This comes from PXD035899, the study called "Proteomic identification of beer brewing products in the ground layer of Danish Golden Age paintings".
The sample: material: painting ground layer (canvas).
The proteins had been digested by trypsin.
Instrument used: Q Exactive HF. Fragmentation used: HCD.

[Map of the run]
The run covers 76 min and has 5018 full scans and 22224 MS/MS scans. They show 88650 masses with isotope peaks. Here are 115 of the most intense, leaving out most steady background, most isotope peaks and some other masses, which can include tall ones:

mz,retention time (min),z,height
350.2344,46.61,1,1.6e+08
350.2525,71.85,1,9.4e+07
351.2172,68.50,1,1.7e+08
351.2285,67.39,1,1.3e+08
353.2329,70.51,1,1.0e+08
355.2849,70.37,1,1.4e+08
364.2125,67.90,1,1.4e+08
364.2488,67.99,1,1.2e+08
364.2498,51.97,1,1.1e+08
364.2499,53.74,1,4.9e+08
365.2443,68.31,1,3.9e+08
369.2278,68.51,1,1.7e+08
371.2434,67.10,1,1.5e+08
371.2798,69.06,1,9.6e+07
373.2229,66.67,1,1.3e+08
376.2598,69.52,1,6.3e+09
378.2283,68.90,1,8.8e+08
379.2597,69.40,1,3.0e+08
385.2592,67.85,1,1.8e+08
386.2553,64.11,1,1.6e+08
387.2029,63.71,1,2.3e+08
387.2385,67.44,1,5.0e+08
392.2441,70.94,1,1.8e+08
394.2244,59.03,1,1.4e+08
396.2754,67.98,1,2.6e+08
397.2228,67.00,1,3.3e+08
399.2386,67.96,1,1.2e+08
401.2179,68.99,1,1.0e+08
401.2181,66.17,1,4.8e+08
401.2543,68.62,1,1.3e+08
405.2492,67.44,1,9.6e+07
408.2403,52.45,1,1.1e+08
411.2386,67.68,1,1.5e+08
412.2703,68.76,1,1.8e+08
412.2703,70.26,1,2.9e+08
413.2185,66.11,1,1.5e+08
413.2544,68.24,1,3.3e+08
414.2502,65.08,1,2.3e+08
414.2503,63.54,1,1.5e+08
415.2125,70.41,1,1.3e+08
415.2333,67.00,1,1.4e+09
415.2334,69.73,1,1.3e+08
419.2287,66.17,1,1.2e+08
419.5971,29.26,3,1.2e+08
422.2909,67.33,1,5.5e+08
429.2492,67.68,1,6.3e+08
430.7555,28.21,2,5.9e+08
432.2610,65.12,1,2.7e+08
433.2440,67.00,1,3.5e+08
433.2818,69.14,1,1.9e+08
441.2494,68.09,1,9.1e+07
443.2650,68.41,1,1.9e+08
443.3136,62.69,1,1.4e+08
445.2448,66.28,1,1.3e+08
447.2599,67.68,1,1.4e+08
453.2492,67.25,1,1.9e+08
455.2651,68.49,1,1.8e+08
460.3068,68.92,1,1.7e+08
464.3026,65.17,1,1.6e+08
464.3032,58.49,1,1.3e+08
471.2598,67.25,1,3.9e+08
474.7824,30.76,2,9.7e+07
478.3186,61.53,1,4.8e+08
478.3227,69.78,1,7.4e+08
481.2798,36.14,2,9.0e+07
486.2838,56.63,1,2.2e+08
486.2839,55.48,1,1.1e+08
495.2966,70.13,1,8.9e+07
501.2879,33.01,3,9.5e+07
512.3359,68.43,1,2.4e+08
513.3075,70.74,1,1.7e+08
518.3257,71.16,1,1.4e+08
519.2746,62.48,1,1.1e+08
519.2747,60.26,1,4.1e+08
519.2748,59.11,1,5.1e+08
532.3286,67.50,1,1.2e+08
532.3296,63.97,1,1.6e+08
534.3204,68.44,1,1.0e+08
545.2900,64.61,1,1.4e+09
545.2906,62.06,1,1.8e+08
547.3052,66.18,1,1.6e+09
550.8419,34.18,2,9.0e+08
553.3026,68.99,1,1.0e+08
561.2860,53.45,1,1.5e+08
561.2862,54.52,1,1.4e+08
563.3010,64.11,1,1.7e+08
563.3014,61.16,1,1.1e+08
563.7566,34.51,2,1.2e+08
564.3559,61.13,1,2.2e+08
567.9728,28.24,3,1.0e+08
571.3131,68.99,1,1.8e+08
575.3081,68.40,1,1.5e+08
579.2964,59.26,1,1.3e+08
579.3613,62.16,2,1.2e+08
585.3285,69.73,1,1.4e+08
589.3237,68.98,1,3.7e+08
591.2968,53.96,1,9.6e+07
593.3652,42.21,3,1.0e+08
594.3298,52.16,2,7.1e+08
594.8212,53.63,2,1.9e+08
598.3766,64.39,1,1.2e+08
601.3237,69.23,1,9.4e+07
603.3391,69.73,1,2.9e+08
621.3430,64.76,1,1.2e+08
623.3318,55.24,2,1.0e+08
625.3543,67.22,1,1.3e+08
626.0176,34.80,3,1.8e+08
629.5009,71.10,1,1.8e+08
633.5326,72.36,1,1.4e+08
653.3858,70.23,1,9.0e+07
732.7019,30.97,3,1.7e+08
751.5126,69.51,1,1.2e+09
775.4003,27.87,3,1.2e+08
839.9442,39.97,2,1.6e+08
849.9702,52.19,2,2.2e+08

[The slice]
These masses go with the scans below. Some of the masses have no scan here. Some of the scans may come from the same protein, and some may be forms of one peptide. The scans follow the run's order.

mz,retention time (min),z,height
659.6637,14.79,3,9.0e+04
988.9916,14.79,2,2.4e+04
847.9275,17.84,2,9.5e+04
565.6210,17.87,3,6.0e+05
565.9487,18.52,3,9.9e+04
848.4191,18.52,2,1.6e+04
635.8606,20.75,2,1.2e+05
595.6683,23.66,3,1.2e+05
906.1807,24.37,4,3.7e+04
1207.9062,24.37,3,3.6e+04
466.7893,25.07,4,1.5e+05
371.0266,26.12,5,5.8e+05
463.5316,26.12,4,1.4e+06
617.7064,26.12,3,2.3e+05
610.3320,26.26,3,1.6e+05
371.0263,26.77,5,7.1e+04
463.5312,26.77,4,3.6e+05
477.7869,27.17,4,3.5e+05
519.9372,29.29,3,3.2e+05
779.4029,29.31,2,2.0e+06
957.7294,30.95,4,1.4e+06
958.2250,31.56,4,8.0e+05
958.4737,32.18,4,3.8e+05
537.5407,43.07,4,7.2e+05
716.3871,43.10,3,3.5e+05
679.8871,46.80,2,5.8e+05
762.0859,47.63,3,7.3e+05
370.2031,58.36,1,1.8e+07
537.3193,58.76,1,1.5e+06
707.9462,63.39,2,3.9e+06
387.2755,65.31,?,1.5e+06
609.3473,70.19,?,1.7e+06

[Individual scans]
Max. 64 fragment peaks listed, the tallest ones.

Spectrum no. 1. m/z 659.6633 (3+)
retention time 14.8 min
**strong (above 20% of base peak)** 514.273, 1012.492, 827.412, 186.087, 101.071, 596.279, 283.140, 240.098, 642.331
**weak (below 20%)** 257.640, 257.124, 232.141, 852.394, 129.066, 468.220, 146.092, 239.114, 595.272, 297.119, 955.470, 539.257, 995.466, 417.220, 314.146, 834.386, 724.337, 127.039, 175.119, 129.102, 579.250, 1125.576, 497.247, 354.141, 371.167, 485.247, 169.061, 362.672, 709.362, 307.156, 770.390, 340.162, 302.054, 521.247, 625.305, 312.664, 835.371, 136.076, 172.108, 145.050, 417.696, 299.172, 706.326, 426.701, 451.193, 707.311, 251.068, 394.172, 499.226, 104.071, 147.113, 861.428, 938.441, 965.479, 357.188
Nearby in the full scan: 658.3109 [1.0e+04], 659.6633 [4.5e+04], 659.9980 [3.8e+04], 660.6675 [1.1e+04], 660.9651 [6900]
Assigned peaks: 175.12 y1, 232.14 y2, 417.22 y4, 514.27 y5, 257.64 y5(2+), 642.33 y6, 770.39 y7, 827.41 y8, 955.47 y9, 1012.49 y10, 1125.58 y11, 257.12 b2, 539.26 b5, 596.28 b6, 724.34 b7, 852.39 b8, 965.48 b9, 497.25 y5-NH3, 625.31 y6-NH3, 938.44 y9-NH3, 995.47 y10-NH3, 239.11 b2-H2O, 240.10 b2-NH3, 394.17 b4-NH3, 521.25 b5-H2O, 579.25 b6-NH3, 706.33 b7-H2O, 707.31 b7-NH3, 834.39 b8-H2O, 835.37 b8-NH3, 101.07 a1, 186.09 internal-GQ, 283.14 internal-QPG, 299.17 internal-QIG, 314.15 internal-QGQ, 340.16 internal-PGQG, 371.17 internal-GQGQ, 468.22 internal-PGQGQ
Putative peptide: QQPGQGQQIGQGQQPGQGR
Confidence: 99%
Source protein: a variant or close relative of Glutenin, high molecular weight subunit DY10 (GLU-D1-2B, P10387, Triticum aestivum)

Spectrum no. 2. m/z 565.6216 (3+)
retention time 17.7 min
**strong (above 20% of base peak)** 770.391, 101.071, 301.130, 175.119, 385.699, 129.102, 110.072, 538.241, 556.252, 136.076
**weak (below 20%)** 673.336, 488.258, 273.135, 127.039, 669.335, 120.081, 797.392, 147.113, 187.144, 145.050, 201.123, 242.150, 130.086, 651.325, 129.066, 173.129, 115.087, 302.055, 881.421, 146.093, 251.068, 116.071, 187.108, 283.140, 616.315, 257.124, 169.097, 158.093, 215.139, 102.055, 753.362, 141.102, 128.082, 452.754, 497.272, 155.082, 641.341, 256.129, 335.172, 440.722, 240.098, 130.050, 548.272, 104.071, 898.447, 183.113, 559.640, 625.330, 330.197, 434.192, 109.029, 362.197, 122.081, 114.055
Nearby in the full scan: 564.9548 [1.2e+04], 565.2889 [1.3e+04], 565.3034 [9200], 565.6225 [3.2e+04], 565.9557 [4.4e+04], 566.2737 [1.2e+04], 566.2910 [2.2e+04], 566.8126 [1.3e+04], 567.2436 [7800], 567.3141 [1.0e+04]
Assigned peaks: 175.12 y1, 488.26 y4, 616.32 y5, 673.34 y6, 770.39 y7, 385.70 y7(2+), 898.45 y8, 301.13 b2, 556.25 b5, 669.34 b6, 335.17 b6(2+), 797.39 b7, 158.09 y1-NH3, 753.36 y7-NH3, 881.42 y8-NH3, 538.24 b5-H2O, 651.33 b6-H2O, 273.14 a2, 641.34 a6, 141.10 internal-PA-CO, 155.08 internal-PG, 169.10 internal-PA, 173.13 internal-SL-CO, 183.11 internal-SL-H2O, 201.12 internal-SL, 242.15 internal-LQ, 256.13 internal-PAS, 257.12 internal-QQ, 283.14 internal-QPG, 497.27 internal-PASLQ, 625.33 internal-PASLQQ, 101.07 Imm-Q, 110.07 Imm-H, 136.08 Imm-Y
Putative peptide: HYPASLQQPGQGQQR
Confidence: 99%
Source protein: a variant or close relative of Glutenin, high molecular weight subunit DY10 (GLU-D1-2B, P10387, Triticum aestivum)

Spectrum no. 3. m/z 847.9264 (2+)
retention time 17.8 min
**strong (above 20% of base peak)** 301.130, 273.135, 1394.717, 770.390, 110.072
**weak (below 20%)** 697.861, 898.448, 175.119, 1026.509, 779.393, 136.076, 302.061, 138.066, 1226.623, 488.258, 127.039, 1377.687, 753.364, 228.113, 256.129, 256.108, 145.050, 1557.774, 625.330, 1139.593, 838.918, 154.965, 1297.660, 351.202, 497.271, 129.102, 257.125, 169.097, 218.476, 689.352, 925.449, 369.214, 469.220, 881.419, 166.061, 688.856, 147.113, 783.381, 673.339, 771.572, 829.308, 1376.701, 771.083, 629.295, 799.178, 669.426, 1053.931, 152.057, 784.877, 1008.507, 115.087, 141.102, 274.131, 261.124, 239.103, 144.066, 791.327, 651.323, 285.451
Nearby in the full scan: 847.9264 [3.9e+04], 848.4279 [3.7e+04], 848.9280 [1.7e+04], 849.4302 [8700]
Same neutral mass as scan 2, at another charge and at about the same time. Shared peaks include scan 2's b2, y1, y4, y6, y7 and y8.
Assigned peaks: 175.12 y1, 488.26 y4, 673.34 y6, 770.39 y7, 898.45 y8, 1026.51 y9, 1139.59 y10, 1226.62 y11, 1297.66 y12, 1394.72 y13, 697.86 y13(2+), 1557.77 y14, 779.39 y14(2+), 301.13 b2, 469.22 b4, 925.45 b8, 753.36 y7-NH3, 881.42 y8-NH3, 1376.70 y13-H2O, 1377.69 y13-NH3, 688.86 y13-H2O(2+), 689.35 y13-NH3(2+), 651.32 b6-H2O, 273.14 a2, 838.92 parent-H2O(2+), 141.10 internal-PA-CO, 169.10 internal-PA, 256.13 internal-PAS, 257.13 internal-QQ, 261.12 internal-YP, 369.21 internal-PASL, 497.27 internal-PASLQ, 625.33 internal-PASLQQ, 110.07 Imm-H, 136.08 Imm-Y
Putative peptide: HYPASLQQPGQGQQR
Confidence: 99%
Source protein: a variant or close relative of Glutenin, high molecular weight subunit DY10 (GLU-D1-2B, P10387, Triticum aestivum)

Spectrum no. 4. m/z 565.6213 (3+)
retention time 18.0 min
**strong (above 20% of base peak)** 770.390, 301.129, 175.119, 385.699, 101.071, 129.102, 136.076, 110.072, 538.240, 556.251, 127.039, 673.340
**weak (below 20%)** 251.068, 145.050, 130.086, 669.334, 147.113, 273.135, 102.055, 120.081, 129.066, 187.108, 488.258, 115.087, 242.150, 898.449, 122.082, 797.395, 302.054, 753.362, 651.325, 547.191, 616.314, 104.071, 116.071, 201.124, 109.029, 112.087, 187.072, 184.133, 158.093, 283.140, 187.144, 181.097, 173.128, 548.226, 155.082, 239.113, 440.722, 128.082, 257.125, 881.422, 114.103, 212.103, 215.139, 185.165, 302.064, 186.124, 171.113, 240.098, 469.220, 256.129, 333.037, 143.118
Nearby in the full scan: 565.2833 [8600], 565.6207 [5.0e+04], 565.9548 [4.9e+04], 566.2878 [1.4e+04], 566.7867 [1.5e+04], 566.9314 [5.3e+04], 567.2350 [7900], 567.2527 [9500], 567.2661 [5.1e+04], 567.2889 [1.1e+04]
Same precursor as scan 2 and at about the same time. Shared peaks include scan 2's b7, y1, y4, y5, y6, y7, y7(2+) and y8.
Assigned peaks: 175.12 y1, 488.26 y4, 616.31 y5, 673.34 y6, 770.39 y7, 385.70 y7(2+), 898.45 y8, 301.13 b2, 469.22 b4, 556.25 b5, 669.33 b6, 797.40 b7, 158.09 y1-NH3, 753.36 y7-NH3, 881.42 y8-NH3, 538.24 b5-H2O, 651.33 b6-H2O, 273.14 a2, 155.08 internal-PG, 173.13 internal-SL-CO, 201.12 internal-SL, 242.15 internal-LQ, 256.13 internal-PAS, 257.13 internal-QQ, 283.14 internal-QPG, 101.07 Imm-Q, 110.07 Imm-H, 112.09 Imm-R-NH3, 136.08 Imm-Y
Putative peptide: HYPASLQQPGQGQQR
Confidence: 99%
Source protein: a variant or close relative of Glutenin, high molecular weight subunit DY10 (GLU-D1-2B, P10387, Triticum aestivum)

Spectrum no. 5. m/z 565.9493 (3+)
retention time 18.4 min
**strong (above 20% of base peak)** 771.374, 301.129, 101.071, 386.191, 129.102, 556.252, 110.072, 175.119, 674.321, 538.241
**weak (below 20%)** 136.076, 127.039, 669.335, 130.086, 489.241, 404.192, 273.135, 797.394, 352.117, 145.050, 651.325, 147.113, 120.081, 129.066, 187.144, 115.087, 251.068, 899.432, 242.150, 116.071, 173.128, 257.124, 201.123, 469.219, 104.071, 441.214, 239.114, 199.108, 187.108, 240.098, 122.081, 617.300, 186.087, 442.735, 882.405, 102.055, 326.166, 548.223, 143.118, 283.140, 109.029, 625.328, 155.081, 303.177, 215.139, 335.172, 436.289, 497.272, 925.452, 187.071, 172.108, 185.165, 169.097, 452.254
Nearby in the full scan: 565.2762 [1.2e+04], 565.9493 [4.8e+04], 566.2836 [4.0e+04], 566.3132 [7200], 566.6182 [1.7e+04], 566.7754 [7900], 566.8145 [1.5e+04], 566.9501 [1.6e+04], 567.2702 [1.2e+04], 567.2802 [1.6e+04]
Compared with scan 2, the neutral mass is about 0.98 Da heavier. Shared peaks include that scan's b2, b5, b6, b6(2+), b7 and y1. Shifted by that mass, divided by the ion's charge: scan 2's y4 to 489.24, y5 to 617.30, y6 to 674.32, y7 to 771.37, y7(2+) to 386.19.
Assigned peaks: 175.12 y1, 303.18 y2, 489.24 y4, 617.30 y5, 674.32 y6, 771.37 y7, 386.19 y7(2+), 899.43 y8, 301.13 b2, 469.22 b4, 556.25 b5, 669.34 b6, 335.17 b6(2+), 797.39 b7, 925.45 b8, 882.41 y8-NH3, 538.24 b5-H2O, 651.33 b6-H2O, 326.17 b6-H2O(2+), 273.14 a2, 155.08 internal-PG, 169.10 internal-PA, 173.13 internal-SL-CO, 186.09 internal-GQ, 187.07 internal-GQ[Deamidated], 201.12 internal-SL, 242.15 internal-LQ, 257.12 internal-QQ, 283.14 internal-QPG, 497.27 internal-PASLQ, 625.33 internal-PASLQQ, 101.07 Imm-Q, 110.07 Imm-H, 136.08 Imm-Y
Putative peptide: HYPASLQQPGQGQ[Deamidated]QR
Confidence: 85%
Close rivals: HYPASLQQPGQGQQ[Deamidated]R (prob. 10%)
Too few site-determining ions to place the modification firmly.
Source protein: a variant or close relative of Glutenin, high molecular weight subunit DY10 (GLU-D1-2B, P10387, Triticum aestivum)

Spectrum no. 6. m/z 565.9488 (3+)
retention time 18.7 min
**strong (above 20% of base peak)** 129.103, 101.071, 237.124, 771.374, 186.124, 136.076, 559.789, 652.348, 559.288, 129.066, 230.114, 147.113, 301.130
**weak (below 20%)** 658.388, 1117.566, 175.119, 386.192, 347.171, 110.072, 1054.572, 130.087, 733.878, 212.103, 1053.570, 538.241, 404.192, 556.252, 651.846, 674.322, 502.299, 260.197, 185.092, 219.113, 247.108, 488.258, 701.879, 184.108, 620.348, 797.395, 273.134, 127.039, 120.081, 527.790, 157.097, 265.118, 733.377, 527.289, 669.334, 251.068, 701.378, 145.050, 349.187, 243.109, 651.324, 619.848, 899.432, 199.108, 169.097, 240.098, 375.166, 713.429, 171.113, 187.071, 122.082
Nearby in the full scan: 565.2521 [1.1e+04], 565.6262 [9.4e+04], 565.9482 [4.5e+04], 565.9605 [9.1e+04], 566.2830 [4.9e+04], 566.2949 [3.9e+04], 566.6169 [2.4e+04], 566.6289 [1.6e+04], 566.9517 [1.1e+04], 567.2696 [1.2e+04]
Same precursor as scan 5 and at about the same time. A modification may sit on another residue here, which would move the fragments between the two sites. Recurring here: scan 5's b5, b6, b7, y1, y6, y7, y7(2+) and y8.
Assigned peaks: 175.12 y1, 488.26 y4, 674.32 y6, 771.37 y7, 386.19 y7(2+), 899.43 y8, 301.13 b2, 556.25 b5, 669.33 b6, 797.40 b7, 538.24 b5-H2O, 651.32 b6-H2O, 273.13 a2, 101.07 Imm-Q, 110.07 Imm-H, 136.08 Imm-Y
Putative peptide: HYPASLQQPGQ[Deamidated]GQQR
Confidence: 90%
Source protein: a variant or close relative of Glutenin, high molecular weight subunit DY10 (GLU-D1-2B, P10387, Triticum aestivum)

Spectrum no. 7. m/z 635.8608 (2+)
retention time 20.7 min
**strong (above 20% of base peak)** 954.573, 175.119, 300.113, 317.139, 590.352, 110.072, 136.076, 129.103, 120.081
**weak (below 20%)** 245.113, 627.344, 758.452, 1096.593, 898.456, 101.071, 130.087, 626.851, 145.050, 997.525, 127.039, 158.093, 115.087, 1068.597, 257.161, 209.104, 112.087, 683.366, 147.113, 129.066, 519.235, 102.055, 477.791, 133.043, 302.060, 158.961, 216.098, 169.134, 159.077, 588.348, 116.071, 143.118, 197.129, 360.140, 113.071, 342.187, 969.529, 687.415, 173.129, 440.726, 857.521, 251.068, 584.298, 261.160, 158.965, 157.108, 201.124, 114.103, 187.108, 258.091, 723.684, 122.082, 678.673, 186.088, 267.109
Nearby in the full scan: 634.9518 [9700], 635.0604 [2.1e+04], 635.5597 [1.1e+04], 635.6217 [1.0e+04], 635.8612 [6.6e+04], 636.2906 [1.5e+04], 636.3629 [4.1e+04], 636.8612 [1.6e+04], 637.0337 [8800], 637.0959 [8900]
Assigned peaks: 175.12 y1, 588.35 y5, 687.42 y6, 758.45 y7, 857.52 y8, 954.57 y9, 477.79 y9(2+), 317.14 b2, 584.30 b5, 683.37 b6, 342.19 b6(2+), 898.46 b8, 997.53 b9, 1096.59 b10, 157.11 y1-H2O, 158.09 y1-NH3, 257.16 y2-NH3, 300.11 b2-NH3, 440.73 b8-H2O(2+), 133.04 a1, 969.53 a9, 1068.60 a10, 626.85 parent-H2O(2+), 627.34 parent-NH3(2+), 169.13 internal-PV-CO, 187.11 internal-VS, 197.13 internal-PV, 216.10 internal-SQ, 101.07 Imm-Q, 112.09 Imm-R-NH3
Putative peptide: C[Carbamidomethyl]RPVAVSQVVR
Confidence: 99%
Source protein: a variant or close relative of Glutenin, high molecular weight subunit DY10 (GLU-D1-2B, P10387, Triticum aestivum)

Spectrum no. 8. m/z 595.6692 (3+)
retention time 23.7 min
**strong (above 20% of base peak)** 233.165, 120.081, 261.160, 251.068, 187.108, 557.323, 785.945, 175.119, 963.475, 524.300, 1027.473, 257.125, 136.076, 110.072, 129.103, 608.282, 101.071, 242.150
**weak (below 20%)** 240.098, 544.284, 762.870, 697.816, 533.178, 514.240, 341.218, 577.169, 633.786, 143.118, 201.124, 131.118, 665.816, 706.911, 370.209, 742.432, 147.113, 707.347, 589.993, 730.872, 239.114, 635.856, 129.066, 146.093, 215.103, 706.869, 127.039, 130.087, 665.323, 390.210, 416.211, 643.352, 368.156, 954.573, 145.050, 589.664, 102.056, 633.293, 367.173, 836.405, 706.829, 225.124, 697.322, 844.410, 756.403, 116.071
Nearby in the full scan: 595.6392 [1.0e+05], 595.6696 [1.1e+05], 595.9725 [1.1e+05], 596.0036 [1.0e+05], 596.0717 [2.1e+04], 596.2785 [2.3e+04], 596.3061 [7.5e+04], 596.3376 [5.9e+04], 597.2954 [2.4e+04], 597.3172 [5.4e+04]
Assigned peaks: 175.12 y1, 954.57 y9, 635.86 y11(2+), 706.91 y12(2+), 742.43 y13(2+), 785.95 y14(2+), 524.30 y14(3+), 557.32 y15(3+), 215.10 b2, 416.21 b7(2+), 706.87 b13(2+), 756.40 b14(2+), 187.11 a2, 589.66 parent-H2O(3+), 589.99 parent-NH3(3+), 101.07 Imm-Q
Putative peptide: DVSAK[Methyl]C[Carbamidomethyl]RPVAVSQVVR
Confidence: 90%
Source protein: a variant or close relative of Glutenin, high molecular weight subunit DY10 (GLU-D1-2B, P10387, Triticum aestivum)

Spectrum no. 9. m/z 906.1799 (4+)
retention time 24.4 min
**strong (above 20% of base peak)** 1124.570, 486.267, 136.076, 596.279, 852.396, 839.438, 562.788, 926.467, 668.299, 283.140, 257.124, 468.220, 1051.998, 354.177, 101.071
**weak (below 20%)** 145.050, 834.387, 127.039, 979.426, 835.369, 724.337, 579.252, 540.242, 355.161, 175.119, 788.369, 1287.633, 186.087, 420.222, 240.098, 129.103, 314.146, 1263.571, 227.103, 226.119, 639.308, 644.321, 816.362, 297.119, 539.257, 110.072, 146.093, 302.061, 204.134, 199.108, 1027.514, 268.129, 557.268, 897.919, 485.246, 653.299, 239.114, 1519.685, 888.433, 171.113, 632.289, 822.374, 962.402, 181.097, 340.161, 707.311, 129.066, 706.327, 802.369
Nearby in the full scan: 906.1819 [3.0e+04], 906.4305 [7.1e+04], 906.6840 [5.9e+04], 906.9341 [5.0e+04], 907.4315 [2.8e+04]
Assigned peaks: 204.13 y2, 486.27 y5, 839.44 y8, 420.22 y8(2+), 926.47 y9, 1027.51 y10, 1124.57 y11, 562.79 y11(2+), 1287.63 y12, 644.32 y12(2+), 1052.00 y20(2+), 257.12 b2, 354.18 b3, 539.26 b5, 596.28 b6, 724.34 b7, 852.40 b8, 1263.57 b12, 1519.69 b14, 129.10 y1-H2O, 239.11 b2-H2O, 240.10 b2-NH3, 579.25 b6-NH3, 706.33 b7-H2O, 707.31 b7-NH3, 834.39 b8-H2O, 835.37 b8-NH3, 101.07 a1, 171.11 internal-PT-CO, 181.10 internal-PT-H2O, 186.09 internal-GQ, 199.11 internal-PT, 226.12 internal-QP, 227.10 internal-PE, 283.14 internal-QPG, 314.15 internal-QGQ, 340.16 internal-PGQG, 355.16 internal-QPE, 468.22 internal-PGQGQ, 540.24 internal-PEQGQ, 639.31 internal-PTSPQQ, 668.30 internal-PEQGQQ, 136.08 Imm-Y
Putative peptide: QQPGQGQQPEQGQQPGQGQQGYYPTSPQQPGQGK
Confidence: 90%
Source protein: a variant or close relative of Glutenin, high molecular weight subunit DY10 (GLU-D1-2B, P10387, Triticum aestivum)

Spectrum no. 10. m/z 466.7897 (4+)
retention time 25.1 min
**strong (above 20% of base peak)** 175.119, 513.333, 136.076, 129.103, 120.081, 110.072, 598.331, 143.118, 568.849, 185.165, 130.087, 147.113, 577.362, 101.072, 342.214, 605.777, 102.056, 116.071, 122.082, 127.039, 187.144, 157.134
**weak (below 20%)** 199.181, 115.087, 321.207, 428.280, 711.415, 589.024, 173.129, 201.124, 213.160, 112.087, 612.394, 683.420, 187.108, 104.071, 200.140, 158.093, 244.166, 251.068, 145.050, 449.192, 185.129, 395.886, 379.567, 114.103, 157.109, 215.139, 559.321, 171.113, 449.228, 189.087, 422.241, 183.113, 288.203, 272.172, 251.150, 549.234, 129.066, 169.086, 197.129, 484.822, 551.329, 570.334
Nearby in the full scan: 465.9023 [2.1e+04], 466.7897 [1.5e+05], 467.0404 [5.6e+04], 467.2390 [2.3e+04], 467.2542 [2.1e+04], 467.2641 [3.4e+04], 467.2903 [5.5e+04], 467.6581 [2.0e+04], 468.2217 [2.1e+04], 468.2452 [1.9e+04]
Assigned peaks: 175.12 y1, 612.39 y5, 428.28 y7(2+), 484.82 y8(2+), 513.33 y9(2+), 577.36 y10(2+), 551.33 y14(3+), 589.02 y15(3+), 213.16 b2, 598.33 b5, 711.42 b6, 157.11 y1-H2O, 158.09 y1-NH3, 568.85 y10-NH3(2+), 185.17 a2, 570.33 a5, 683.42 a6, 101.07 Imm-Q, 112.09 Imm-R-NH3
Putative peptide: VLRDNIQGITK[Methyl]PAIRR
Confidence: 85%
Source protein: Histone H4 variant TH011 (P62785, Triticum aestivum)

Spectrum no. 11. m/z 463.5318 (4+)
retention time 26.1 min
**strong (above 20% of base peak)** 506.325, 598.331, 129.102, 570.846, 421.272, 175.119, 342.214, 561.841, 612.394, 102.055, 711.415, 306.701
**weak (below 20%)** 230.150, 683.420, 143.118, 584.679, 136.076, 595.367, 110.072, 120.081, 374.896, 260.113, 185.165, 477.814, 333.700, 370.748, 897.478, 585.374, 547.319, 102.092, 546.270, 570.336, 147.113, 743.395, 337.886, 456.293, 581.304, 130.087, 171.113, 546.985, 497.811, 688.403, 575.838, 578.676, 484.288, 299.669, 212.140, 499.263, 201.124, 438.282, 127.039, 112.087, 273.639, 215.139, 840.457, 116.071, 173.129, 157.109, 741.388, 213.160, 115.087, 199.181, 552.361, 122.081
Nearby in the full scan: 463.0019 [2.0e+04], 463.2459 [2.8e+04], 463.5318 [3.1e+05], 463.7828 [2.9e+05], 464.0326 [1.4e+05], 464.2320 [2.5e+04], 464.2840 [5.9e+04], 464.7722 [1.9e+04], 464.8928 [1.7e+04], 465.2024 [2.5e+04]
Relative to scan 10, the neutral mass is about 13.03 Da lighter. Shared peaks include scan 10's b2, b5, b6, y1 and y5. Shifted by that mass, divided by the ion's charge: that scan's y10(2+) to 570.85, y14(3+) to 546.99, y15(3+) to 584.68.
Assigned peaks: 175.12 y1, 612.39 y5, 306.70 y5(2+), 370.75 y6(2+), 421.27 y7(2+), 477.81 y8(2+), 506.33 y9(2+), 337.89 y9(3+), 570.85 y10(2+), 546.99 y14(3+), 584.68 y15(3+), 213.16 b2, 484.29 b4, 598.33 b5, 299.67 b5(2+), 711.42 b6, 840.46 b7, 897.48 b8, 157.11 y1-H2O, 595.37 y5-NH3, 497.81 y9-NH3(2+), 561.84 y10-H2O(2+), 581.30 b5-NH3, 185.17 a2, 456.29 a4, 570.34 a5, 683.42 a6, 143.12 internal-GI-CO, 171.11 internal-GI, 212.14 internal-TK-H2O, 215.14 internal-IT, 230.15 internal-TK, 438.28 internal-PAIR, 499.26 internal-LRDN, 112.09 Imm-R-NH3, 547.32 y14(3+)+i
Putative peptide: VLRDNIQ[Deamidated]GITKPAIRR
Confidence: 99%
Source protein: Histone H4 variant TH011 (P62785, Triticum aestivum)

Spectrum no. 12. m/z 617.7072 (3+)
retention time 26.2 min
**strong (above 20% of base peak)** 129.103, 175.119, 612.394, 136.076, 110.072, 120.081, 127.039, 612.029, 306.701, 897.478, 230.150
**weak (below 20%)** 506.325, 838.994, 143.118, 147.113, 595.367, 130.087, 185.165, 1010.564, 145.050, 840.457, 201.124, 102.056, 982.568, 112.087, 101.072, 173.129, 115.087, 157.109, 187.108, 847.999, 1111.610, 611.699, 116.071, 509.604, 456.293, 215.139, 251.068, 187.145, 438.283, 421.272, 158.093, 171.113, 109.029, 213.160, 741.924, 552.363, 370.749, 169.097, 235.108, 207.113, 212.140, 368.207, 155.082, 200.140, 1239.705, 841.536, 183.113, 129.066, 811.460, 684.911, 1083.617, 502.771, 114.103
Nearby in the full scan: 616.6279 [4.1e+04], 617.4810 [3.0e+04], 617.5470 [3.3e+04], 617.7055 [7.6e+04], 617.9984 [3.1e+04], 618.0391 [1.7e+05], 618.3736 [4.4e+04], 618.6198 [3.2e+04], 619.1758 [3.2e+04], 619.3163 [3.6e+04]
The same neutral mass as scan 11, in a different charge state and at about the same time. The peaks in common include scan 11's b7, b8, y1, y5, y5(2+), y6(2+), y7(2+) and y9(2+).
Assigned peaks: 175.12 y1, 612.39 y5, 306.70 y5(2+), 370.75 y6(2+), 841.54 y7, 421.27 y7(2+), 506.33 y9(2+), 741.92 y13(2+), 213.16 b2, 840.46 b7, 897.48 b8, 1010.56 b9, 1111.61 b10, 1239.71 b11, 838.99 b15(2+), 157.11 y1-H2O, 158.09 y1-NH3, 595.37 y5-NH3, 811.46 y14-NH3(2+), 185.17 a2, 982.57 a9, 1083.62 a10, 611.70 parent-H2O(3+), 612.03 parent-NH3(3+), 438.28 internal-PAIR, 112.09 Imm-R-NH3
Putative peptide: VLRDNIQ[Deamidated]GITKPAIRR
Confidence: 75%
Close rivals: VLRDN[Deamidated]IQGITKPAIRR (prob. 20%)
Too few site-determining ions to place the modification firmly.
Source protein: Histone H4 variant TH011 (P62785, Triticum aestivum)

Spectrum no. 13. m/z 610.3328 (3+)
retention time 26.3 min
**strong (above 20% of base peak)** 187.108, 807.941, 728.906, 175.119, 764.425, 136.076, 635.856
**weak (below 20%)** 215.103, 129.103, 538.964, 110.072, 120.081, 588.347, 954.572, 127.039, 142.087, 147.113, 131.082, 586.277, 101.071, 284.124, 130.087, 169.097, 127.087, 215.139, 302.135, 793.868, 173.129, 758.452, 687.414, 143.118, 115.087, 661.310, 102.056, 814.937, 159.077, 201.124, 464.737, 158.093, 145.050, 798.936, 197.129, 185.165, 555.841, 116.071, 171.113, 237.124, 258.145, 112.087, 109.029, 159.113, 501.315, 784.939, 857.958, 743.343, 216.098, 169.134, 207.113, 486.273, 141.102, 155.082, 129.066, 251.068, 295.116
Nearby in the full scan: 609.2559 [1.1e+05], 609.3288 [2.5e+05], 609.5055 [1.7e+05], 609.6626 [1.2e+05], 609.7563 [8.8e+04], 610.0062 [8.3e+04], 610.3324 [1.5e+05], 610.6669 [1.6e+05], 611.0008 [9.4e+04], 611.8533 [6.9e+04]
Against scan 8, the neutral mass is about 43.99 Da heavier. The peaks in common include that scan's b2, y1, y9 and y11(2+). Shifted by that mass, divided by the ion's charge: that scan's y12(2+) to 728.91, y13(2+) to 764.43, y14(2+) to 807.94, y14(3+) to 538.96.
Assigned peaks: 175.12 y1, 501.32 y4, 588.35 y5, 687.41 y6, 758.45 y7, 954.57 y9, 555.84 y10(2+), 635.86 y11(2+), 728.91 y12(2+), 764.43 y13(2+), 807.94 y14(2+), 538.96 y14(3+), 215.10 b2, 302.14 b3, 158.09 y1-NH3, 798.94 y14-H2O(2+), 284.12 b3-H2O, 187.11 a2, 131.08 internal-SA-CO, 143.12 internal-VA-CO, 159.08 internal-SA, 169.13 internal-PV-CO, 171.11 internal-VA, 197.13 internal-PV, 216.10 internal-SQ, 258.15 internal-AK[Carboxymethyl], 101.07 Imm-Q, 112.09 Imm-R-NH3
Putative peptide: DVSAK[Carboxymethyl]C[Carbamidomethyl]RPVAVSQVVR
Confidence: 75%
Source protein: a variant or close relative of Glutenin, high molecular weight subunit DY10 (GLU-D1-2B, P10387, Triticum aestivum), if the peptide is right

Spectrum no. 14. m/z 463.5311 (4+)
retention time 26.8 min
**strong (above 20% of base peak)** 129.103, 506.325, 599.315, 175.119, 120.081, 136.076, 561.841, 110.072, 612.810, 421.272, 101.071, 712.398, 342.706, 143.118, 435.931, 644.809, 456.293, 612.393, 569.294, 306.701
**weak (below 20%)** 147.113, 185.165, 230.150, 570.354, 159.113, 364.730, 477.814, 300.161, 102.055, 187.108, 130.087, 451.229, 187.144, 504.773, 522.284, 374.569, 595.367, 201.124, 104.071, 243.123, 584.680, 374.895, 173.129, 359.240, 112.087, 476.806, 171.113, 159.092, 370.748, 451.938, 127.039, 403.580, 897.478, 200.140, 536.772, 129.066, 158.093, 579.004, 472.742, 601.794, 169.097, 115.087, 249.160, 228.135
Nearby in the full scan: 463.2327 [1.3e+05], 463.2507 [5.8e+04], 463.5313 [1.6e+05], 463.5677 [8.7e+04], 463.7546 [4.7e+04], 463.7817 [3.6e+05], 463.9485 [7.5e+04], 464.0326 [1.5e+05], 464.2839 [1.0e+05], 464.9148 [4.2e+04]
The same precursor as scan 11. A modification may sit on another residue here, which would move the fragments between the two sites. The peaks in common include that scan's y1, y5, y5(2+), y6(2+), y7(2+), y8(2+), y9(2+) and y15(3+).
Assigned peaks: 175.12 y1, 612.39 y5, 306.70 y5(2+), 370.75 y6(2+), 421.27 y7(2+), 477.81 y8(2+), 506.33 y9(2+), 570.35 y10(2+), 584.68 y15(3+), 599.32 b5, 300.16 b5(2+), 712.40 b6, 897.48 b8, 158.09 y1-NH3, 595.37 y5-NH3, 561.84 y10-NH3(2+), 185.17 a2, 101.07 Imm-Q, 112.09 Imm-R-NH3
Putative peptide: VLRDN[Deamidated]IQGITKPAIRR
Confidence: 95%
Source protein: Histone H4 variant TH011 (P62785, Triticum aestivum)

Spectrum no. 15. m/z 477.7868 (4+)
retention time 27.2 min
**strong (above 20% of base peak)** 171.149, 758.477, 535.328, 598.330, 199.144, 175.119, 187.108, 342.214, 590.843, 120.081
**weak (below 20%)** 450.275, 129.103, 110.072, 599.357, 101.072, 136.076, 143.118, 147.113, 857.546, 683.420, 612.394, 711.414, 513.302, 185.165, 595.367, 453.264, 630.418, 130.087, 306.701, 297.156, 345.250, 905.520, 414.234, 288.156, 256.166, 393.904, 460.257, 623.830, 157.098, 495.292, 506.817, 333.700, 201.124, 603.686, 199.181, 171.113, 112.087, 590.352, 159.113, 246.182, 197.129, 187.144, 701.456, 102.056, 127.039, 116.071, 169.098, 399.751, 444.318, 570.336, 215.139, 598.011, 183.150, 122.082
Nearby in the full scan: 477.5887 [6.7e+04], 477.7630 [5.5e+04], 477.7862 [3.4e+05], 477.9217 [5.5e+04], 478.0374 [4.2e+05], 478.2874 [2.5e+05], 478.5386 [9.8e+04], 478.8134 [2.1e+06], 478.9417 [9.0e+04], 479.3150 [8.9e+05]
Compared with scan 10, the neutral mass is about 43.99 Da heavier. Shared peaks include that scan's b5, b6, y1 and y5. Shifted by that mass, divided by the ion's charge: that scan's y7(2+) to 450.28, y8(2+) to 506.82, y9(2+) to 535.33, y10(2+) to 599.36, y15(3+) to 603.69.
Assigned peaks: 175.12 y1, 612.39 y5, 306.70 y5(2+), 399.75 y6(2+), 450.28 y7(2+), 506.82 y8(2+), 535.33 y9(2+), 599.36 y10(2+), 603.69 y15(3+), 598.33 b5, 711.41 b6, 595.37 y5-NH3, 590.35 y10-H2O(2+), 590.84 y10-NH3(2+), 185.17 a2, 570.34 a5, 683.42 a6, 101.07 Imm-Q, 112.09 Imm-R-NH3
Putative peptide: VLRDNIQGITK[Carboxymethyl]PAIRR
Confidence: 75%
Source protein: Histone H4 variant TH011 (P62785, Triticum aestivum), if the peptide is right

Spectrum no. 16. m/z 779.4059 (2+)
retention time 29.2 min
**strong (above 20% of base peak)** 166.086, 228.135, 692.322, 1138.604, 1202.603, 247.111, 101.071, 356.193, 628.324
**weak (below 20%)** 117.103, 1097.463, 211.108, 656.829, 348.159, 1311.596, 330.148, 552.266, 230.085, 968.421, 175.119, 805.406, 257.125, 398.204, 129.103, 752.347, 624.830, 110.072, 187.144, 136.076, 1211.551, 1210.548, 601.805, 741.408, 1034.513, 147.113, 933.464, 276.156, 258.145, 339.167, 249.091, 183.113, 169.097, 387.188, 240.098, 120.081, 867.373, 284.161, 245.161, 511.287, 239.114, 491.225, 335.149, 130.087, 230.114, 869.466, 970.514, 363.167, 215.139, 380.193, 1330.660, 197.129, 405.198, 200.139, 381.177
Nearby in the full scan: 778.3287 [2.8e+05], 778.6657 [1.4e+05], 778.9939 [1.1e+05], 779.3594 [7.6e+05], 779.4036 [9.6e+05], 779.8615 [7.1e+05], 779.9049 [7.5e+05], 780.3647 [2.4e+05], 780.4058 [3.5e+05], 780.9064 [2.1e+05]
Assigned peaks: 175.12 y1, 335.15 y2, 692.32 y5, 805.41 y6, 933.46 y7, 1034.51 y8, 1202.60 y10, 601.81 y10(2+), 1330.66 y11, 228.14 b2, 356.19 b3, 628.32 y5-CH4SO, 741.41 y6-CH4SO, 869.47 y7-CH4SO, 970.51 y8-CH4SO, 1138.60 y10-CH4SO, 656.83 y11-H2O(2+), 211.11 b2-NH3, 339.17 b3-NH3, 200.14 a2, 398.20 internal-QPAT, 511.29 internal-PATQL, 101.07 Imm-Q
Putative peptide: VQQPATQLPIM[Oxidation]C[Carbamidomethyl]R
Confidence: 99%
Source protein: a variant or close relative of Glutenin, high molecular weight subunit DY10 (GLU-D1-2B, P10387, Triticum aestivum)

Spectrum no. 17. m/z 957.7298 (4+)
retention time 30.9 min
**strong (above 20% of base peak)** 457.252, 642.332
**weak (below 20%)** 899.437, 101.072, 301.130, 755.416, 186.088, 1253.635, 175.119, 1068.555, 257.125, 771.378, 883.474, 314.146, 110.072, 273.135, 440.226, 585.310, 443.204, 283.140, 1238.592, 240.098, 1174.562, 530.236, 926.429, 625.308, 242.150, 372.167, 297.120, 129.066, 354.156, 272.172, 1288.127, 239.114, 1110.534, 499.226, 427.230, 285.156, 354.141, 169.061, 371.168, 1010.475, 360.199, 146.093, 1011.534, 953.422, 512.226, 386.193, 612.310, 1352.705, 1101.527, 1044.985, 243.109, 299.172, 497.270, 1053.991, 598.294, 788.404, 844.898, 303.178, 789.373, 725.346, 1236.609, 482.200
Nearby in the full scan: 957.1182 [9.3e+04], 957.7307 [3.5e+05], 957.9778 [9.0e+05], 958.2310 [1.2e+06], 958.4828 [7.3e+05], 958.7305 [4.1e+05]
Assigned peaks: 175.12 y1, 303.18 y2, 360.20 y3, 457.25 y4, 585.31 y5, 642.33 y6, 755.42 y7, 883.47 y8, 1011.53 y9, 1068.56 y10, 1253.64 y12, 1352.71 y13, 301.13 b2, 372.17 b3, 443.20 b4, 530.24 b5, 771.38 b7, 386.19 b7(2+), 899.44 b8, 1238.59 b12, 844.90 b16(2+), 926.43 b17(2+), 1010.48 b19(2+), 1053.99 b20(2+), 1110.53 b21(2+), 1174.56 b22(2+), 1288.13 b24(2+), 440.23 y4-NH3, 1236.61 y12-NH3, 354.16 b3-H2O, 512.23 b5-H2O, 625.31 b6-H2O, 1044.99 b20-H2O(2+), 1101.53 b21-H2O(2+), 273.14 a2, 186.09 internal-GQ, 242.15 internal-LQ, 243.11 internal-GQG, 257.13 internal-QQ, 283.14 internal-QPG, 285.16 internal-QVG, 299.17 internal-QIG, 314.15 internal-QGQ, 371.17 internal-GQGQ, 427.23 internal-GQQI, 497.27 internal-PASLQ, 101.07 Imm-Q, 110.07 Imm-H
Putative peptide: HYAASLQQPGQGQQGHYPASLQQVGQGQQIGQPGQR
Confidence: 99%
Source protein: a variant or close relative of Glutenin, high molecular weight subunit DY10 (GLU-D1-2B, P10387, Triticum aestivum)

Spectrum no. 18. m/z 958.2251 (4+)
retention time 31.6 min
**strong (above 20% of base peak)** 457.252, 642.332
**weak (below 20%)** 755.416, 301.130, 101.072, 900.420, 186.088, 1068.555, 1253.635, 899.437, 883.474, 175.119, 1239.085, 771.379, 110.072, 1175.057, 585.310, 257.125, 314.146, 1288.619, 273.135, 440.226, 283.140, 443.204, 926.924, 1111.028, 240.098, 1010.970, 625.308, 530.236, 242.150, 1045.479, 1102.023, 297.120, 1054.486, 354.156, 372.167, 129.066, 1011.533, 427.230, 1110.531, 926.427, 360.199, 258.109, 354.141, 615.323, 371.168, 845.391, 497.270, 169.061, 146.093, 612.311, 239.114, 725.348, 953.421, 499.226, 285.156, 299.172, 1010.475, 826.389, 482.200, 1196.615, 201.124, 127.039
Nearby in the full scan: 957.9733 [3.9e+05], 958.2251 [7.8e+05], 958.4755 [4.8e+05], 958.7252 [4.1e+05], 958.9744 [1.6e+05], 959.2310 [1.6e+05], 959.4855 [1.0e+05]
Assigned peaks: 175.12 y1, 360.20 y3, 457.25 y4, 585.31 y5, 642.33 y6, 755.42 y7, 883.47 y8, 1011.53 y9, 1068.56 y10, 1196.62 y11, 1253.64 y12, 301.13 b2, 372.17 b3, 443.20 b4, 530.24 b5, 771.38 b7, 900.42 b8, 845.39 b16(2+), 926.92 b17(2+), 1010.97 b19(2+), 1111.03 b21(2+), 1175.06 b22(2+), 1239.09 b23(2+), 826.39 b23(3+), 1288.62 b24(2+), 440.23 y4-NH3, 354.16 b3-H2O, 625.31 b6-H2O, 1045.48 b20-H2O(2+), 1102.02 b21-H2O(2+), 273.14 a2, 186.09 internal-GQ, 201.12 internal-SL, 242.15 internal-LQ, 257.13 internal-QQ, 258.11 internal-QQ[Deamidated], 283.14 internal-PGQ, 285.16 internal-QVG, 299.17 internal-QIG, 314.15 internal-QGQ, 371.17 internal-GQGQ, 427.23 internal-GQQI, 497.27 internal-PASLQ, 101.07 Imm-Q, 110.07 Imm-H
Putative peptide: HYAASLQQ[Deamidated]PGQGQQGHYPASLQQVGQGQQIGQPGQR isolated at M+1
Confidence: 90%
Source protein: a variant or close relative of Glutenin, high molecular weight subunit DY10 (GLU-D1-2B, P10387, Triticum aestivum)

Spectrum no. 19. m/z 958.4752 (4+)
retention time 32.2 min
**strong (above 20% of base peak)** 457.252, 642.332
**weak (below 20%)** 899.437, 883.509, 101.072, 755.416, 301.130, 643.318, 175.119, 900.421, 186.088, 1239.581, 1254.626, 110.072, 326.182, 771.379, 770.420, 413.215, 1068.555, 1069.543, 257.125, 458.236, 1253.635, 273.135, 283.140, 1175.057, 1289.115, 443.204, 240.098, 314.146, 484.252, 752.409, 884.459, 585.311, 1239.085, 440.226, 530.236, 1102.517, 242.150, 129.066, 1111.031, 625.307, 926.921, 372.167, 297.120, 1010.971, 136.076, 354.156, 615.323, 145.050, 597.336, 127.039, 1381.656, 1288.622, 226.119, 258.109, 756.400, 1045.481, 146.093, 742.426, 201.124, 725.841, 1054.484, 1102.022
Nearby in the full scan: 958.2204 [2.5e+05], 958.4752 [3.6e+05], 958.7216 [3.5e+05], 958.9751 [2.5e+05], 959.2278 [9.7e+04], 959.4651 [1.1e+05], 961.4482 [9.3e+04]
Assigned peaks: 175.12 y1, 457.25 y4, 585.31 y5, 642.33 y6, 755.42 y7, 1068.56 y10, 1253.64 y12, 301.13 b2, 372.17 b3, 443.20 b4, 530.24 b5, 643.32 b6, 771.38 b7, 899.44 b8, 1239.58 b12, 926.92 b17(2+), 1010.97 b19(2+), 1054.48 b20(2+), 1111.03 b21(2+), 1175.06 b22(2+), 1239.09 b23(2+), 1288.62 b24(2+), 440.23 y4-NH3, 354.16 b3-H2O, 625.31 b6-H2O, 1045.48 b20-H2O(2+), 1102.02 b21-H2O(2+), 1102.52 b21-NH3(2+), 273.14 a2, 615.32 a6, 186.09 internal-GQ, 201.12 internal-SL, 226.12 internal-QP, 242.15 internal-LQ, 257.13 internal-QQ, 283.14 internal-QPG, 314.15 internal-GQQ, 413.22 internal-QQVG, 101.07 Imm-Q, 110.07 Imm-H, 136.08 Imm-Y, 1289.12 b24(2+)+i
Putative peptide: HYAASLQQPGQ[Deamidated]GQQGHYPASLQQVGQGQQIGQPGQR isolated at M+2
Confidence: 50%
Close rivals: HYAASLQQ[Deamidated]PGQGQQGHYPASLQQVGQGQQIGQPGQR isolated at M+2 (prob. 15%); HYAASLQQPGQGQQ[Deamidated]GHYPASLQQVGQGQQIGQPGQR isolated at M+2 (prob. 10%); HYAASLQQPGQGQ[Deamidated]QGHYPASLQQVGQGQQIGQPGQR isolated at M+2 (prob. 10%)
Source protein: a variant or close relative of Glutenin, high molecular weight subunit DY10 (GLU-D1-2B, P10387, Triticum aestivum)

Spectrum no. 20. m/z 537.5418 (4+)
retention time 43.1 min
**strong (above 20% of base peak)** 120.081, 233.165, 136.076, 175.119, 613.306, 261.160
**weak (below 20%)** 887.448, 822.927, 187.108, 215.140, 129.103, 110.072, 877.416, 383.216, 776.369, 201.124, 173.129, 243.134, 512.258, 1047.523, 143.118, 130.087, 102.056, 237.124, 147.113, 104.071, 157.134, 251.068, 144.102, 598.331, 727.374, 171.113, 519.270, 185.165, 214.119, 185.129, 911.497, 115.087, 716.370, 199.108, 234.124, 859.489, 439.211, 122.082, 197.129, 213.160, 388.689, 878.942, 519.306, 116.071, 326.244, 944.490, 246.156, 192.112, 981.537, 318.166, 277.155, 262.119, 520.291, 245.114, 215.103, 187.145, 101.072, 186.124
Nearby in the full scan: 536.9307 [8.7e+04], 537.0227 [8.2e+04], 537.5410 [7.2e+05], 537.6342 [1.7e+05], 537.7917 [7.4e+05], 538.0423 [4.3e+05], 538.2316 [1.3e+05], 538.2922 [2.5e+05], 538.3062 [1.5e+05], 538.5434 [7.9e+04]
Assigned peaks: 175.12 y1, 246.16 y2, 383.22 y3, 192.11 y3(2+), 512.26 y4, 613.31 y5, 776.37 y6, 388.69 y6(2+), 877.42 y7, 439.21 y7(2+), 1047.52 y9, 716.37 y12(2+), 822.93 y14(2+), 887.45 y15(2+), 261.16 b2, 878.94 y15-NH3(2+), 233.17 a2, 143.12 internal-AV-CO, 171.11 internal-AV, 173.13 internal-VT-CO, 185.17 internal-VI-CO, 186.12 internal-NV-CO, 201.12 internal-VT, 213.16 internal-VI, 214.12 internal-NV, 215.14 internal-LE-CO, 243.13 internal-LE, 102.06 Imm-E, 110.07 Imm-H, 120.08 Imm-F, 136.08 Imm-Y
Putative peptide: IFLENVIRDAVTYTEHAR
Confidence: 99%
Source protein: Histone H4 variant TH011 (P62785, Triticum aestivum)

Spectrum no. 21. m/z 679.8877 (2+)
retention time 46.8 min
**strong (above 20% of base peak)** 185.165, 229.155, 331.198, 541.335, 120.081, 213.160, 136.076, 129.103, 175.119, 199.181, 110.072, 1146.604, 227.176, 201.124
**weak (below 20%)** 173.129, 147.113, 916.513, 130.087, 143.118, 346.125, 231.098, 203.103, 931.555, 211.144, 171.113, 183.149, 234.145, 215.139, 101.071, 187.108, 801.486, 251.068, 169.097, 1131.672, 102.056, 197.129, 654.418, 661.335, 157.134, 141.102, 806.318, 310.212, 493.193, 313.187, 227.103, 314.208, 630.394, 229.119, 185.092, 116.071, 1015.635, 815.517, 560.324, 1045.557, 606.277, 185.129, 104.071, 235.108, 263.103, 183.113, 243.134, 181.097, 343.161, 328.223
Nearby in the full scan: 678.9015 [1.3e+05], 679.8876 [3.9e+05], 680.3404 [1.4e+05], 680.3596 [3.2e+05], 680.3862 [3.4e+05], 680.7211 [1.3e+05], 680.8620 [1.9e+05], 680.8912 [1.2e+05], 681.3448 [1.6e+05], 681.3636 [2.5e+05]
Assigned peaks: 147.11 y1, 234.15 y2, 331.20 y3, 541.34 y5, 654.42 y6, 801.49 y7, 916.51 y8, 1045.56 y9, 1146.60 y10, 213.16 b2, 314.21 b3, 129.10 y1-H2O, 130.09 y1-NH3, 313.19 y3-H2O, 185.17 a2, 173.13 internal-VT-CO, 183.11 internal-VT-H2O, 183.15 internal-LP-CO, 185.09 internal-PS, 201.12 internal-VT, 203.10 internal-TE-CO, 211.14 internal-LP, 231.10 internal-TE, 235.11 internal-DF-CO, 263.10 internal-DF, 346.13 internal-TED, 493.19 internal-TEDF, 102.06 Imm-E, 120.08 Imm-F
Putative peptide: IVTEDFLPLPSK
Confidence: 99%
Source protein: UTP--glucose-1-phosphate uridylyltransferase (Q43772, Hordeum vulgare)

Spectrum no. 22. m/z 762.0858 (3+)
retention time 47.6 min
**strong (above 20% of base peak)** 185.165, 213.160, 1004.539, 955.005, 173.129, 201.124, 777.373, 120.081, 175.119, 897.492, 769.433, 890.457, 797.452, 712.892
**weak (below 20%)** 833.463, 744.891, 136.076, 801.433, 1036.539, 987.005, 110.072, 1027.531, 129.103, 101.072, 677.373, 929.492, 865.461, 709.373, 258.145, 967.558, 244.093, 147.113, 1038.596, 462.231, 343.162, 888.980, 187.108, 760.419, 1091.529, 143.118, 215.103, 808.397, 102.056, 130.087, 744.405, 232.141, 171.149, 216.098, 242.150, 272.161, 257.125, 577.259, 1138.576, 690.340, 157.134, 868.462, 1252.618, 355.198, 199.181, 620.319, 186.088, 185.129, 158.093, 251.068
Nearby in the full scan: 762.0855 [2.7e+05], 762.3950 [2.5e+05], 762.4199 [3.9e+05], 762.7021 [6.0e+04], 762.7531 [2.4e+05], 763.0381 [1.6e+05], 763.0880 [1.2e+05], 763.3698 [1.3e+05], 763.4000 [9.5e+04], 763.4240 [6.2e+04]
Assigned peaks: 175.12 y1, 620.32 y5, 808.40 y7, 1091.53 y9, 709.37 y12(2+), 744.89 y13(2+), 801.43 y14(2+), 865.46 y15(2+), 929.49 y16(2+), 987.01 y17(2+), 1036.54 y18(2+), 213.16 b2, 158.09 y1-NH3, 744.41 y7-CH4SO, 677.37 y12-CH4SO(2+), 712.89 y13-CH4SO(2+), 769.43 y14-CH4SO(2+), 833.46 y15-CH4SO(2+), 897.49 y16-CH4SO(2+), 955.01 y17-CH4SO(2+), 1004.54 y18-CH4SO(2+), 1027.53 y18-H2O(2+), 185.17 a2, 242.15 internal-LAG, 272.16 internal-TGL, 343.16 internal-VDQ, 101.07 Imm-Q
Putative peptide: LVVDQQLAGRLPWSTGLQM[Oxidation]R
Confidence: 99%
Source protein: a variant or close relative of Glutenin, high molecular weight subunit DY10 (GLU-D1-2B, P10387, Triticum aestivum)

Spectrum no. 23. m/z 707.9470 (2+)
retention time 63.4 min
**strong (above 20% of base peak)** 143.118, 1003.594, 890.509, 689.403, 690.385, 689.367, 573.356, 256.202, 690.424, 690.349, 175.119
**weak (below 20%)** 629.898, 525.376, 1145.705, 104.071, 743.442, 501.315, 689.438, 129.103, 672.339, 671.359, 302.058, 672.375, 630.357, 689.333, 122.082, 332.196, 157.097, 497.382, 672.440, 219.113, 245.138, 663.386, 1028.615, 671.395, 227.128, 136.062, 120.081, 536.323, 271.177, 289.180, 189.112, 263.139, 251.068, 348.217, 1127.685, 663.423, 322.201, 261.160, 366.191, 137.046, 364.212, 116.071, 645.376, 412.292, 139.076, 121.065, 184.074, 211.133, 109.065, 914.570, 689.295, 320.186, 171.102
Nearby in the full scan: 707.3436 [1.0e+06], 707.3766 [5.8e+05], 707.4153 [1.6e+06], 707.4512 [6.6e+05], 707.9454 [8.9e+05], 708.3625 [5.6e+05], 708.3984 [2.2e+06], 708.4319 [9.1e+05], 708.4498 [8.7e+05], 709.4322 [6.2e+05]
Assigned peaks: 175.12 y1, 501.32 y4, 630.36 y5, 743.44 y6, 890.51 y7, 1003.59 y8, 1145.71 y9, 573.36 y9(2+), 629.90 y10(2+), 157.10 b2, 412.29 b4, 525.38 b5, 672.44 b6, 914.57 b8, 1028.62 b9, 1127.69 b10, 271.18 y2-NH3, 129.10 a2, 497.38 a5, 120.08 Imm-F
Putative peptide: GVLK[Methyl]IFLENVIR
Confidence: 90%
Source protein: Histone H4 variant TH011 (P62785, Triticum aestivum)

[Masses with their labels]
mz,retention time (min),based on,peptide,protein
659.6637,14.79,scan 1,QQPGQGQQIGQGQQPGQGR,a variant or close relative of GLU-D1-2B
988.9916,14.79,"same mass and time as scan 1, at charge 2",QQPGQGQQIGQGQQPGQGR,a variant or close relative of GLU-D1-2B
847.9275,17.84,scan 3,HYPASLQQPGQGQQR,a variant or close relative of GLU-D1-2B
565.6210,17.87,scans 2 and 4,HYPASLQQPGQGQQR,a variant or close relative of GLU-D1-2B
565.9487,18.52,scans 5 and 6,HYPASLQQPGQ[Deamidated]GQQR,a variant or close relative of GLU-D1-2B
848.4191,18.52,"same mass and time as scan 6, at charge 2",HYPASLQQPGQ[Deamidated]GQQR,a variant or close relative of GLU-D1-2B
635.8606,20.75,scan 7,C[Carbamidomethyl]RPVAVSQVVR,a variant or close relative of GLU-D1-2B
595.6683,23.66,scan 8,DVSAK[Methyl]C[Carbamidomethyl]RPVAVSQVVR,a variant or close relative of GLU-D1-2B
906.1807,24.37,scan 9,QQPGQGQQPEQGQQPGQGQQGYYPTSPQQPGQGK,a variant or close relative of GLU-D1-2B
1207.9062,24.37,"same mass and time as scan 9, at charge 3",QQPGQGQQPEQGQQPGQGQQGYYPTSPQQPGQGK,a variant or close relative of GLU-D1-2B
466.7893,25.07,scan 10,VLRDNIQGITK[Methyl]PAIRR,Histone H4 variant TH011 (P62785)
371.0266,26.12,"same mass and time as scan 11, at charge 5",VLRDNIQ[Deamidated]GITKPAIRR,Histone H4 variant TH011 (P62785)
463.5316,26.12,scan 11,VLRDNIQ[Deamidated]GITKPAIRR,Histone H4 variant TH011 (P62785)
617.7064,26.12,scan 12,VLRDNIQ[Deamidated]GITKPAIRR (site uncertain),Histone H4 variant TH011 (P62785)
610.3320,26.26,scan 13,DVSAK[Carboxymethyl]C[Carbamidomethyl]RPVAVSQVVR (uncertain),"a variant or close relative of GLU-D1-2B, if the peptide is right"
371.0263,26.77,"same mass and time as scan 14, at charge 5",VLRDN[Deamidated]IQGITKPAIRR,Histone H4 variant TH011 (P62785)
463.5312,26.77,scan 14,VLRDN[Deamidated]IQGITKPAIRR,Histone H4 variant TH011 (P62785)
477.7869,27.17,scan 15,VLRDNIQGITK[Carboxymethyl]PAIRR (uncertain),"Histone H4 variant TH011 (P62785), if the peptide is right"
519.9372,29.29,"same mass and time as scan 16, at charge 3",VQQPATQLPIM[Oxidation]C[Carbamidomethyl]R,a variant or close relative of GLU-D1-2B
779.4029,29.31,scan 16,VQQPATQLPIM[Oxidation]C[Carbamidomethyl]R,a variant or close relative of GLU-D1-2B
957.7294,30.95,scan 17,HYAASLQQPGQGQQGHYPASLQQVGQGQQIGQPGQR,a variant or close relative of GLU-D1-2B
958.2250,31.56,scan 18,HYAASLQQ[Deamidated]PGQGQQGHYPASLQQVGQGQQIGQPGQR isolated at M+1,a variant or close relative of GLU-D1-2B
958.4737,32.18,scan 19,HYAASLQQPGQ[Deamidated]GQQGHYPASLQQVGQGQQIGQPGQR isolated at M+2 (uncertain),a variant or close relative of GLU-D1-2B
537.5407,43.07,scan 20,IFLENVIRDAVTYTEHAR,Histone H4 variant TH011 (P62785)
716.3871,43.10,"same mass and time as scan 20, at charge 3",IFLENVIRDAVTYTEHAR,Histone H4 variant TH011 (P62785)
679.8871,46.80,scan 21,IVTEDFLPLPSK,UTP--glucose-1-phosphate uridylyltransferase (Q43772)
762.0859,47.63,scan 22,LVVDQQLAGRLPWSTGLQM[Oxidation]R,a variant or close relative of GLU-D1-2B
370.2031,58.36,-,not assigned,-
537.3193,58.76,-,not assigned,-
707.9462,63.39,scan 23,GVLK[Methyl]IFLENVIR,Histone H4 variant TH011 (P62785)
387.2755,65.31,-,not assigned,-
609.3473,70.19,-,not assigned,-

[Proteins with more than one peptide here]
- Scans 1, 2, 3, 4, 5, 6, 7, 8, 9, 16, 17, 18, 19 and 22: 8 peptides of Glutenin, high molecular weight subunit DY10 (GLU-D1-2B, P10387, Triticum aestivum) or of its close relatives. Scan 13 may belong here too.
- Scans 10, 11, 12, 14, 20 and 23: 3 peptides of Histone H4 variant TH011 (P62785, Triticum aestivum). These scans cover residues 22-37 and 57-78 of its 103 residues. Scan 15 may belong here too.